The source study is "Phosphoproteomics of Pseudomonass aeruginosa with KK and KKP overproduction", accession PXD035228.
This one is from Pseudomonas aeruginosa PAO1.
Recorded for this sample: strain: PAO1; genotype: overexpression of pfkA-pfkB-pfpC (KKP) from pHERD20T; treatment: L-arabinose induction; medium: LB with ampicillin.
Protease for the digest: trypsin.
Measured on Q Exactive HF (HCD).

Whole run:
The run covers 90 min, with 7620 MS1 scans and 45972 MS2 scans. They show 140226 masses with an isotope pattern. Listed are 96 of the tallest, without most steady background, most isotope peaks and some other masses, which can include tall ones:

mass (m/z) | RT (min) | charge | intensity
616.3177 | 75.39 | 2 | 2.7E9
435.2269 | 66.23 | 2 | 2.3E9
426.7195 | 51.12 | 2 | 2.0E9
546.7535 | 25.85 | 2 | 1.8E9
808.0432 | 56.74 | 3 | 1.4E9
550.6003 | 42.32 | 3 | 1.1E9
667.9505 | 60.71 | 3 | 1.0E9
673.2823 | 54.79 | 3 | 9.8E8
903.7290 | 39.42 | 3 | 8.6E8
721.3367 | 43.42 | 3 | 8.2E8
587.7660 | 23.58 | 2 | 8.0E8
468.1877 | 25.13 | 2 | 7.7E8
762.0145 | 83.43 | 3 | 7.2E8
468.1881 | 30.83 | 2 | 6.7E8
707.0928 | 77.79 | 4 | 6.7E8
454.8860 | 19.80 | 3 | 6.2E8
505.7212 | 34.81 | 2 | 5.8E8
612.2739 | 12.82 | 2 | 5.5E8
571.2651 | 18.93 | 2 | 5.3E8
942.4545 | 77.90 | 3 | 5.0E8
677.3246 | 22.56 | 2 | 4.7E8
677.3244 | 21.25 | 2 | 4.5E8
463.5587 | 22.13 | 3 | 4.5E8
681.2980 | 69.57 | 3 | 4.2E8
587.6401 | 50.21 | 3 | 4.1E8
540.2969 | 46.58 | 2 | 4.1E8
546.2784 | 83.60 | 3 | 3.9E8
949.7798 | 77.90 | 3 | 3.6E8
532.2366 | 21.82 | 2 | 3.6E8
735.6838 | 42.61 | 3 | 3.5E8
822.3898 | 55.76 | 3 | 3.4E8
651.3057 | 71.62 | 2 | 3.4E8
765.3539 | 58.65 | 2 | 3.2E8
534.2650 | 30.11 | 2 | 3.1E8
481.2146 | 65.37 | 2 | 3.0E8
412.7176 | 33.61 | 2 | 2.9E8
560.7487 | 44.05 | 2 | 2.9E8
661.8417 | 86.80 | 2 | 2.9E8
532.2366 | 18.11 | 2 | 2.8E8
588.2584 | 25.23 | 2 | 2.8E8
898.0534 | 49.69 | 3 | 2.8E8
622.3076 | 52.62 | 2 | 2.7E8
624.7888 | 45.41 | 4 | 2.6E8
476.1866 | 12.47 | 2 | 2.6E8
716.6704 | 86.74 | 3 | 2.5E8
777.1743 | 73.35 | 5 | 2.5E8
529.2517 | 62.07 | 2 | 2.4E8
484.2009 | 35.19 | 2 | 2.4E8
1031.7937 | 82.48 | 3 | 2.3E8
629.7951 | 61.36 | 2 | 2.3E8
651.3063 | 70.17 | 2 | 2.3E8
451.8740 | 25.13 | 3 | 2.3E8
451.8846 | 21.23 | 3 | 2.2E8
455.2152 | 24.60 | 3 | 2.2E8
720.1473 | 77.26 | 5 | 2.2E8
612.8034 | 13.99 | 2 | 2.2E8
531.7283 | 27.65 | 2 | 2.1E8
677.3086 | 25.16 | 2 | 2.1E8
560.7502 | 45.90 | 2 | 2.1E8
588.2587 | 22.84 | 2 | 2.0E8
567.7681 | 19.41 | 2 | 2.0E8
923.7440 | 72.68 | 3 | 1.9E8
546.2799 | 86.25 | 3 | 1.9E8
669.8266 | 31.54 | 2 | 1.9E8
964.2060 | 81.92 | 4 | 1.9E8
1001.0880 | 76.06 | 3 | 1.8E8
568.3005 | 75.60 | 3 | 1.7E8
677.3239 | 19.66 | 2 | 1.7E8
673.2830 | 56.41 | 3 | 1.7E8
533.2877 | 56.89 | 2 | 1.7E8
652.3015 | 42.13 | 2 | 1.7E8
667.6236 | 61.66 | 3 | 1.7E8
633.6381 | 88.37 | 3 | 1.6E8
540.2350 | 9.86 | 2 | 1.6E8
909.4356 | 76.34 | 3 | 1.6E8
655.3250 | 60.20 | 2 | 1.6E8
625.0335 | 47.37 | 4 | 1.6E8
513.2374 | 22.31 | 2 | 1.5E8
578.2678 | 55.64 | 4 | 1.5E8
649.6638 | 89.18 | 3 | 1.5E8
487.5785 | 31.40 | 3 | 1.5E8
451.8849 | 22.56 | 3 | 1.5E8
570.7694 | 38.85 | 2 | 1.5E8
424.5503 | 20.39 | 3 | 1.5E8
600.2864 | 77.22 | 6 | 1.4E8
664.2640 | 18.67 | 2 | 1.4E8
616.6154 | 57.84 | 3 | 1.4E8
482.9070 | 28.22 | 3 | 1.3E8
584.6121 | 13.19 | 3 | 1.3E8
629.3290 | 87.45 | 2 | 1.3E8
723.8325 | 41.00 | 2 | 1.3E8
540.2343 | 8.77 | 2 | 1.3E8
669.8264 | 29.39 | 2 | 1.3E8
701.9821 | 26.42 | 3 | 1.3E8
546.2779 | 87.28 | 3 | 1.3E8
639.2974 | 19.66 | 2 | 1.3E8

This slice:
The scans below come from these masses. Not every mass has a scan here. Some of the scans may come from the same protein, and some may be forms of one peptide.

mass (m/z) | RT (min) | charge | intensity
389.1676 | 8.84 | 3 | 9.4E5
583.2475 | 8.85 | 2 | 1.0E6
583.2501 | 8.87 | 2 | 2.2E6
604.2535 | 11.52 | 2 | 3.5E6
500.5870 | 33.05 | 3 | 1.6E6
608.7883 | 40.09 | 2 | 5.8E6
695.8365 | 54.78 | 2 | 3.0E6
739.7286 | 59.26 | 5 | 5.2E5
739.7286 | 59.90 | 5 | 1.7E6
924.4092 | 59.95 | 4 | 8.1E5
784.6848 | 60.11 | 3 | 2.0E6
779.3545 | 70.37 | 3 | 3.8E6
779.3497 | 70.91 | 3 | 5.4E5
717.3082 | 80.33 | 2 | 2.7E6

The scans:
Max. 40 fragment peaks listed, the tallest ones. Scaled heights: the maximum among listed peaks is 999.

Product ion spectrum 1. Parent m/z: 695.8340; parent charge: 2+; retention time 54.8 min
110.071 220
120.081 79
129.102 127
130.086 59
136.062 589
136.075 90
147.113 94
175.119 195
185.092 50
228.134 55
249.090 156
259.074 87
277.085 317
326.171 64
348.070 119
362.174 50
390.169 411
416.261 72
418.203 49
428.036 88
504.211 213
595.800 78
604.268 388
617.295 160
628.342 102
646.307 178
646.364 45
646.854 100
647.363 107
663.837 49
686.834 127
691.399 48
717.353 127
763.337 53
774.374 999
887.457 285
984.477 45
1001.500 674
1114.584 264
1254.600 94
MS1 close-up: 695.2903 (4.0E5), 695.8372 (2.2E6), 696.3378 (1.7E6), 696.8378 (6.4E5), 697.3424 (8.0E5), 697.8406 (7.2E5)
Potential peptides:
1. M[+15.9949]EINIGIGEQDR - 99%
Protein: Probable dna-binding stress protein (PA0962, Q9I4Z7)
Fragment ions: {"774.374": "y7", "1001.500": "y9", "390.169": "b3", "604.268": "y5", "277.085": "b2", "887.457": "y8", "1114.584": "y10", "504.211": "b4", "175.119": "y1", "617.295": "b5", "249.090": "a2", "686.834": "parent-H2O++", "717.353": "y6", "259.074": "b2-H2O", "326.171": "b3-CH4SO", "228.134": "internal IN", "362.174": "a3", "663.837": "parent-CH4SO++", "418.203": "y3", "984.477": "y9-NH3"}

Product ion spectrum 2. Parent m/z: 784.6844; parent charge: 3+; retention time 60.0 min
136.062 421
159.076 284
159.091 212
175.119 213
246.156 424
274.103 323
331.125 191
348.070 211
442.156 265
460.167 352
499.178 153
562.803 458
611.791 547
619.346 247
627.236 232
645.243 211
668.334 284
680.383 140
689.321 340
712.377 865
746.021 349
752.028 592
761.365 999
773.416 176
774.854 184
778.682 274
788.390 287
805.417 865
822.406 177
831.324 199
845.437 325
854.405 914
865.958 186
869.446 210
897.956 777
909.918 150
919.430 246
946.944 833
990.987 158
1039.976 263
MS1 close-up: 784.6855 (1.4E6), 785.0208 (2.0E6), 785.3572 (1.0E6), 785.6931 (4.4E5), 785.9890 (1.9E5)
Potential peptides:
1. TGDGEGQWGELPARPVAM[+15.9949]GT[+79.9663]AR - 99%
Protein: Probable magnesium chelatase (PA2942, Q9HZQ5)
Fragment ions: {"761.365": "y14++", "854.405": "y15++", "712.377": "y14-H3PO4++", "805.417": "y15-H3PO4++", "946.944": "y17++", "897.956": "y17-H3PO4++", "752.028": "parent-H3PO4+++", "611.791": "y11++", "562.803": "y11-H3PO4++", "246.156": "y2", "460.167": "b5", "274.103": "b3", "159.076": "b2", "668.334": "y12++", "778.682": "parent-H2O+++", "442.156": "b5-H2O", "1039.976": "y19++", "619.346": "y12-H3PO4++", "627.236": "b7-H2O", "175.119": "y1", "159.091": "Imm-W", "645.243": "b7", "869.446": "y16-H3PO4++", "831.324": "b8", "331.125": "b4", "822.406": "y15-CH4SO++", "990.987": "y19-H3PO4++", "499.178": "b6-H2O", "909.918": "y16-NH3++"}

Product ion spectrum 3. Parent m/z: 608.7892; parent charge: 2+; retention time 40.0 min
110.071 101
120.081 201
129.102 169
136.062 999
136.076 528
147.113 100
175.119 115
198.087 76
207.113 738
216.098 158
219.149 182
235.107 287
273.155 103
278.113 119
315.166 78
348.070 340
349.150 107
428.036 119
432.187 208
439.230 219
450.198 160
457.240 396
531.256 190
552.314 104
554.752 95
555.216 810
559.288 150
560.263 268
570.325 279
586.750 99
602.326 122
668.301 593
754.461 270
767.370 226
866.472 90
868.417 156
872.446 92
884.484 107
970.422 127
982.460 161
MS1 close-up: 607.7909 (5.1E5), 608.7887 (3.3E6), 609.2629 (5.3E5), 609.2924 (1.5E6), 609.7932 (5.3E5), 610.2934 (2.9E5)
Potential peptides:
1. AYNTVIPSS[+79.9663]GK - 85%
2. AYNTVIPS[+79.9663]SGK - 15%
Protein: Transcription termination factor Rho (rho, Q9HTV1)
Fragment ions (top candidate): {"555.216": "y5", "207.113": "a2", "668.301": "y6", "136.076": "Imm-Y", "457.240": "y5-H3PO4", "235.107": "b2", "570.325": "y6-H3PO4", "767.370": "y7", "432.187": "b4-H2O", "531.256": "b5-H2O", "129.102": "y1-H2O", "982.460": "y9", "450.198": "b4", "216.098": "internal NT", "868.417": "y8", "278.113": "y5++", "349.150": "b3", "884.484": "y9-H3PO4", "273.155": "y3-H3PO4", "147.113": "y1", "315.166": "internal NTV", "198.087": "internal NT-H2O"}

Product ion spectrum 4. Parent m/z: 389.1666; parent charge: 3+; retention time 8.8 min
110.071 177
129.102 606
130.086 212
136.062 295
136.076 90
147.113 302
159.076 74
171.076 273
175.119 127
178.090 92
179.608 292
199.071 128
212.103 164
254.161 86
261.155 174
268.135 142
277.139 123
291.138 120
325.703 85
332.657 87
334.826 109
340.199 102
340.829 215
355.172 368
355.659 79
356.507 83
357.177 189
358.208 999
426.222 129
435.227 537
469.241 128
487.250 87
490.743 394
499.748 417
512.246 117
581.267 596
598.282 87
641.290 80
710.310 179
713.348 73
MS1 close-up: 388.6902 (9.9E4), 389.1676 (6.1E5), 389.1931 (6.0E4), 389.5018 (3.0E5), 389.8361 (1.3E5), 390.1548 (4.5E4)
Potential peptides:
1. S[+79.9663]ERPEEPNK - 99%
Protein: CDP-diacylglycerol--serine O-phosphatidyltransferase (pssA, Q9HVA3)
Fragment ions: {"358.208": "y3", "129.102": "y1-H2O", "581.267": "b5-H3PO4", "435.227": "y7++", "499.748": "y8++", "490.743": "y8-H2O++", "355.172": "b3-H3PO4", "147.113": "y1", "179.608": "y3++", "130.086": "y1-NH3", "357.177": "y6++", "710.310": "b6-H3PO4", "261.155": "y2", "212.103": "internal PN", "426.222": "y7-H2O++", "469.241": "y4-H2O", "199.071": "b2-H3PO4", "291.138": "b5-H3PO4++", "512.246": "internal ERPE", "340.199": "y3-H2O", "178.090": "b3-H3PO4++", "487.250": "y4", "598.282": "y5-H2O", "254.161": "internal RP", "356.507": "parent-H3PO4+++", "355.659": "b6-H3PO4++", "713.348": "y6"}

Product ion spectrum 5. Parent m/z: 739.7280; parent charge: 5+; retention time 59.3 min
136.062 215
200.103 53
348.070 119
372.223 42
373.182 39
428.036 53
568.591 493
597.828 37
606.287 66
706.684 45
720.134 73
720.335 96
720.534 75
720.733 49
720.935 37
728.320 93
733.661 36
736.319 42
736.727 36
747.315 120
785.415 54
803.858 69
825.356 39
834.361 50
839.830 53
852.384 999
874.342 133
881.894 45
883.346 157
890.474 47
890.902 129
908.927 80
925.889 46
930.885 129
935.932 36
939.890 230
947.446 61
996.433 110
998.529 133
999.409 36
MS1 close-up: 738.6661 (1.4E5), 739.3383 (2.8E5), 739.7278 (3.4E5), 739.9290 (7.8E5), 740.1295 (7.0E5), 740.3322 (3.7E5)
Potential peptides:
1. SERPEEPNKAS[+79.9663]DEESLLPIDEHIEEGHDAEGR - 85%
Protein: CDP-diacylglycerol--serine O-phosphatidyltransferase (pssA, Q9HVA3)
Fragment ions: {"852.384": "y15++", "568.591": "y15+++", "939.890": "b16++", "883.346": "b15++", "874.342": "b15-H2O++", "890.902": "b16-H3PO4++", "930.885": "b16-H2O++", "747.315": "y13++", "996.433": "b17++", "720.335": "parent-H3PO4^5 M+1", "728.320": "b6", "908.927": "y16++", "720.534": "parent-H3PO4^5 M+2", "720.134": "parent-H3PO4^5", "803.858": "y14++", "606.287": "y16+++", "947.446": "b17-H3PO4++", "839.830": "b14++", "834.361": "b15-H3PO4++", "720.733": "parent-H3PO4^5 M+3", "736.319": "parent-NH3^5", "373.182": "b3", "999.409": "y9"}

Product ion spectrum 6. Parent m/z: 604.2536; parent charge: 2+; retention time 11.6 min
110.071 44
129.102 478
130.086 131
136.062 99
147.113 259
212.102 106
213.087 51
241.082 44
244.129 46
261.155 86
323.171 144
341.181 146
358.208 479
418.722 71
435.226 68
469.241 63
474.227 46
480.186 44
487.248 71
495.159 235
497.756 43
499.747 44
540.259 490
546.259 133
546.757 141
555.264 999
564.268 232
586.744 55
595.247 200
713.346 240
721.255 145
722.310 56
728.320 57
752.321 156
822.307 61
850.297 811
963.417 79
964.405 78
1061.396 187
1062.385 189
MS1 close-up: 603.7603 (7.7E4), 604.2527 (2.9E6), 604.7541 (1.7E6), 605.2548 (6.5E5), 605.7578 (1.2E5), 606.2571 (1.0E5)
Against scan 4, the neutral mass is about 42.01 Da heavier. Recurring here: that scan's y1, y2, y3, y4, y6, y7++ and y8++.
Potential peptides:
1. [+42.0106]-S[+79.9663]ERPEEPNK - 99%
Protein: CDP-diacylglycerol--serine O-phosphatidyltransferase (pssA, Q9HVA3)
Fragment ions: {"555.264": "parent-H3PO4++", "850.297": "b6", "358.208": "y3", "129.102": "y1-H2O", "147.113": "y1", "713.346": "y6", "495.159": "b3", "595.247": "parent-H2O++", "1061.396": "b8", "752.321": "b6-H3PO4", "341.181": "y3-NH3", "721.255": "b5", "130.086": "y1-NH3", "212.102": "internal PN", "261.155": "y2", "963.417": "b8-H3PO4", "487.248": "y4", "435.226": "y7++", "469.241": "y4-H2O", "822.307": "a6", "244.129": "y4++", "241.082": "b2-H3PO4", "499.747": "y8++"}

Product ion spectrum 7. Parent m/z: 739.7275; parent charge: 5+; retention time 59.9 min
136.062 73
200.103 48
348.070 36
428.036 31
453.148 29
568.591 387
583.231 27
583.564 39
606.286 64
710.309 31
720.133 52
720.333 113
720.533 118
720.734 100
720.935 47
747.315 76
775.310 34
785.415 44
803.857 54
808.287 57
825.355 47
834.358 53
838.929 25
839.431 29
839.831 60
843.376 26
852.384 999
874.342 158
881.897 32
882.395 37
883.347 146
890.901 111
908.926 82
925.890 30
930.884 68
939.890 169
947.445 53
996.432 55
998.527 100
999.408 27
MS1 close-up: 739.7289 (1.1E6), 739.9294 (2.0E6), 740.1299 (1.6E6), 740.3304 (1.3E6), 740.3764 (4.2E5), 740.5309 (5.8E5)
Same precursor as scan 5. A modification may sit on another residue here, which would move the fragments between the two sites. Shared peaks include scan 5's b17++, y9, y13++, y14++, y15++, y15+++, y16++ and y16+++.
Potential peptides:
1. S[+79.9663]ERPEEPNKASDEESLLPIDEHIEEGHDAEGR - 90%
Protein: CDP-diacylglycerol--serine O-phosphatidyltransferase (pssA, Q9HVA3)
Fragment ions: {"852.384": "y15++", "568.591": "y15+++", "939.890": "b16++", "874.342": "b15-H2O++", "883.347": "b15++", "720.533": "parent-H3PO4^5 M+2", "720.333": "parent-H3PO4^5 M+1", "890.901": "b16-H3PO4++", "720.734": "parent-H3PO4^5 M+3", "908.926": "y16++", "747.315": "y13++", "930.884": "b16-H2O++", "606.286": "y16+++", "839.831": "b14++", "808.287": "b6", "996.432": "b17++", "803.857": "y14++", "947.445": "b17-H3PO4++", "834.358": "b15-H3PO4++", "720.133": "parent-H3PO4^5", "775.310": "b13++", "710.309": "b6-H3PO4", "453.148": "b3", "999.408": "y9", "843.376": "y15-H2O++"}

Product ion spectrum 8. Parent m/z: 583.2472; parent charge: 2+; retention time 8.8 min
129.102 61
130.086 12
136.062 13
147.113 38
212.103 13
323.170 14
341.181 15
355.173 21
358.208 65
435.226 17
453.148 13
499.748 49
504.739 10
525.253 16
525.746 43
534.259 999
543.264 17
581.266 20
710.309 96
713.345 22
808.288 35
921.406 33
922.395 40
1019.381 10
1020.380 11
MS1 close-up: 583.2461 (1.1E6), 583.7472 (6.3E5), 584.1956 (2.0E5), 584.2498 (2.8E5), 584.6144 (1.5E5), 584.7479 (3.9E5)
The same neutral mass as scan 4, at another charge and at about the same time. Shared peaks include scan 4's y1, y3, y6, y7++ and y8++.
Potential peptides:
1. S[+79.9663]ERPEEPNK - 99%
Protein: CDP-diacylglycerol--serine O-phosphatidyltransferase (pssA, Q9HVA3)
Fragment ions: {"534.259": "parent-H3PO4++", "710.309": "b6-H3PO4", "358.208": "y3", "129.102": "y1-H2O", "499.748": "y8++", "147.113": "y1", "808.288": "b6", "921.406": "b8-H3PO4", "713.345": "y6", "355.173": "b3-H3PO4", "581.266": "b5-H3PO4", "435.226": "y7++", "341.181": "y3-NH3", "453.148": "b3", "212.103": "internal PN", "130.086": "y1-NH3", "1020.380": "b8 M+1", "1019.381": "b8"}

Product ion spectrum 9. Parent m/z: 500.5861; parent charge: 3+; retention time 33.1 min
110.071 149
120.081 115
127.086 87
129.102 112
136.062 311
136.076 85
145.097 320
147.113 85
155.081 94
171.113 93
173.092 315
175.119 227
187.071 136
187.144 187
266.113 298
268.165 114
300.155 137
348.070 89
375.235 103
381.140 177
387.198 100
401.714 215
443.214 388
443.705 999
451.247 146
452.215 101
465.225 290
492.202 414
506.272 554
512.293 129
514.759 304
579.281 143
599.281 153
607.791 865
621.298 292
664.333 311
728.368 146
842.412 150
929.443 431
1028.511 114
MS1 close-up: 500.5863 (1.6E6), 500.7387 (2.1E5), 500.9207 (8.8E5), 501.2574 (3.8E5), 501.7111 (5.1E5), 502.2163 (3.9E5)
Potential peptides:
1. ATLGEVSNSEHSLR - 99%
Protein: Large ribosomal subunit protein uL2 (rplB, Q9HWD8)
Fragment ions: {"607.791": "y11++", "929.443": "y8", "145.097": "a2", "173.092": "b2", "664.333": "y12++", "514.759": "y9++", "465.225": "y8++", "175.119": "y1", "599.281": "y11-NH3++", "842.412": "y7", "110.071": "Imm-H", "728.368": "y6", "579.281": "y10++", "300.155": "internal LGE", "187.071": "internal GE", "512.293": "y4", "268.165": "b3-H2O", "1028.511": "y9", "375.235": "y3", "155.081": "b2-H2O", "171.113": "internal LG"}

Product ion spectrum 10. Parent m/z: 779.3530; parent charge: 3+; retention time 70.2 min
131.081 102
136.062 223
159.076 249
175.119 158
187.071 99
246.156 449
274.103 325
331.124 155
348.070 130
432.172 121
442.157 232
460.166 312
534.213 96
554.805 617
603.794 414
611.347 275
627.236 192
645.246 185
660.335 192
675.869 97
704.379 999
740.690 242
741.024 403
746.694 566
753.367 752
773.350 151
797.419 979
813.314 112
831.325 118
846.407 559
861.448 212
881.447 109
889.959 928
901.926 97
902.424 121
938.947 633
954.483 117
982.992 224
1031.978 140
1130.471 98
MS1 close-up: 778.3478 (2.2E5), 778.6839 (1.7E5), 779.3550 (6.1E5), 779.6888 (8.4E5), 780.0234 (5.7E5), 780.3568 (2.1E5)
Against scan 2, this peptide measures about 15.99 Da lighter. Shared peaks include scan 2's b2, b3, b4, b5, b7, b8, y1 and y2. Moved by the same mass, divided by the ion's charge: scan 2's y11++ to 603.794, y12++ to 660.335, y14++ to 753.367, y15++ to 846.407, y17++ to 938.947.
Potential peptides:
1. TGDGEGQWGELPARPVAMGT[+79.9663]AR - 99%
Protein: Probable magnesium chelatase (PA2942, Q9HZQ5)
Fragment ions: {"704.379": "y14-H3PO4++", "797.419": "y15-H3PO4++", "889.959": "y17-H3PO4++", "753.367": "y14++", "938.947": "y17++", "554.805": "y11-H3PO4++", "746.694": "parent-H3PO4+++", "846.407": "y15++", "246.156": "y2", "603.794": "y11++", "274.103": "b3", "460.166": "b5", "611.347": "y12-H3PO4++", "159.076": "b2", "442.157": "b5-H2O", "982.992": "y19-H3PO4++", "861.448": "y16-H3PO4++", "627.236": "b7-H2O", "660.335": "y12++", "645.246": "b7", "175.119": "y1", "331.124": "b4", "773.350": "parent-H2O+++", "1031.978": "y19++", "432.172": "a5", "902.424": "y16-NH3++ M+1", "831.325": "b8", "954.483": "y18-H3PO4++", "813.314": "b8-H2O", "131.081": "a2", "187.071": "internal GE", "1130.471": "b11", "901.926": "y16-NH3++", "675.869": "y13-H3PO4++"}

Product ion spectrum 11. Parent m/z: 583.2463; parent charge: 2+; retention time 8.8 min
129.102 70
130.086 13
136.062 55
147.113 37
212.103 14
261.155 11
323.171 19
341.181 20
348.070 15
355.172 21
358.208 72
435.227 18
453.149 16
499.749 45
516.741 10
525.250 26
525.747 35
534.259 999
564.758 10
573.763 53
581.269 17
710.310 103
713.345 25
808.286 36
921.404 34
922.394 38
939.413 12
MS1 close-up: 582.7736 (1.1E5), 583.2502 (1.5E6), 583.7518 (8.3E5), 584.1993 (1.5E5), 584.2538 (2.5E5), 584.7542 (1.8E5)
The same neutral mass as scan 4, in a different charge state and at about the same time. The peaks in common include that scan's y1, y2, y3, y6, y7++ and y8++.
Potential peptides:
1. S[+79.9663]ERPEEPNK - 99%
Protein: CDP-diacylglycerol--serine O-phosphatidyltransferase (pssA, Q9HVA3)
Fragment ions: {"534.259": "parent-H3PO4++", "710.310": "b6-H3PO4", "358.208": "y3", "129.102": "y1-H2O", "499.749": "y8++", "147.113": "y1", "808.286": "b6", "921.404": "b8-H3PO4", "713.345": "y6", "355.172": "b3-H3PO4", "341.181": "y3-NH3", "435.227": "y7++", "581.269": "b5-H3PO4", "453.149": "b3", "212.103": "internal PN", "130.086": "y1-NH3", "261.155": "y2"}

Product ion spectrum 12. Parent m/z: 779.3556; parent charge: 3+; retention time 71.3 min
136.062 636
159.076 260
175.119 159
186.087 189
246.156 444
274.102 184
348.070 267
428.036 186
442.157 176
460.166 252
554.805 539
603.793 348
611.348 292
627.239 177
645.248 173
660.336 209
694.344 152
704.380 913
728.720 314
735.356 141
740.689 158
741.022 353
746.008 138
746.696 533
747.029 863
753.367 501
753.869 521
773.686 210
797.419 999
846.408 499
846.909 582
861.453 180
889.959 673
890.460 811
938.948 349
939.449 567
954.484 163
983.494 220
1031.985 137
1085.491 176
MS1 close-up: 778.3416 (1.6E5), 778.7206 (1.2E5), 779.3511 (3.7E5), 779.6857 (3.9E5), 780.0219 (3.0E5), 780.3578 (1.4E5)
The same precursor as scan 10. The peaks in common include that scan's y1, y2, y11++, y12++, y14++, y15++, y17++ and y19++.
Potential peptides:
1. TGDGEGQWGELPARPVAMGT[+79.9663]AR - 99%
Protein: Probable magnesium chelatase (PA2942, Q9HZQ5)
Fragment ions: {"797.419": "y15-H3PO4++", "704.380": "y14-H3PO4++", "747.029": "parent-H3PO4+++ M+1", "890.460": "y17-H3PO4++ M+1", "889.959": "y17-H3PO4++", "846.909": "y15++ M+1", "939.449": "y17++ M+1", "554.805": "y11-H3PO4++", "746.696": "parent-H3PO4+++", "753.869": "y14++ M+1", "753.367": "y14++", "846.408": "y15++", "246.156": "y2", "938.948": "y17++", "603.793": "y11++", "611.348": "y12-H3PO4++", "159.076": "b2", "460.166": "b5", "660.336": "y12++", "186.087": "internal GQ", "274.102": "b3", "861.453": "y16-H3PO4++", "627.239": "b7-H2O", "442.157": "b5-H2O", "645.248": "b7", "954.484": "y18-H3PO4++", "175.119": "y1", "1031.985": "y19++"}

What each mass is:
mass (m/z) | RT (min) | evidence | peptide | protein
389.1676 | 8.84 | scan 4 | S[+79.9663]ERPEEPNK | pssA
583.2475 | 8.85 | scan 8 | S[+79.9663]ERPEEPNK | pssA
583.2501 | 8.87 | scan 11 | S[+79.9663]ERPEEPNK | pssA
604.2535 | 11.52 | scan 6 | [+42.0106]-S[+79.9663]ERPEEPNK | pssA
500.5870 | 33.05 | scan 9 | ATLGEVSNSEHSLR | rplB
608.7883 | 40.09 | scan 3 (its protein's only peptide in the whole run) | AYNTVIPSS[+79.9663]GK (site uncertain) | rho (rests on one peptide)
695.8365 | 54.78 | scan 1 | M[+15.9949]EINIGIGEQDR | Probable dna-binding stress protein (Q9I4Z7)
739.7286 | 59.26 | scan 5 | SERPEEPNKAS[+79.9663]DEESLLPIDEHIEEGHDAEGR | pssA
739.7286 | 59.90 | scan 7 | S[+79.9663]ERPEEPNKASDEESLLPIDEHIEEGHDAEGR | pssA
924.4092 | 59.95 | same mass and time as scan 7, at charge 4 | S[+79.9663]ERPEEPNKASDEESLLPIDEHIEEGHDAEGR | pssA
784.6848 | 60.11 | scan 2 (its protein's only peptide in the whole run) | TGDGEGQWGELPARPVAM[+15.9949]GT[+79.9663]AR | Probable magnesium chelatase (Q9HZQ5) (rests on one peptide)
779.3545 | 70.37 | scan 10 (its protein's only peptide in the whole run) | TGDGEGQWGELPARPVAMGT[+79.9663]AR | Probable magnesium chelatase (Q9HZQ5) (rests on one peptide)
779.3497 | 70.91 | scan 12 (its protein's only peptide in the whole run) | TGDGEGQWGELPARPVAMGT[+79.9663]AR | Probable magnesium chelatase (Q9HZQ5) (rests on one peptide)
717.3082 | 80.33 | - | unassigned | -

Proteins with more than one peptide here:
- Scans 4, 5, 6, 7, 8 and 11: 2 peptides of CDP-diacylglycerol--serine O-phosphatidyltransferase (pssA, Q9HVA3). These scans cover residues 2-33 of its 271 residues.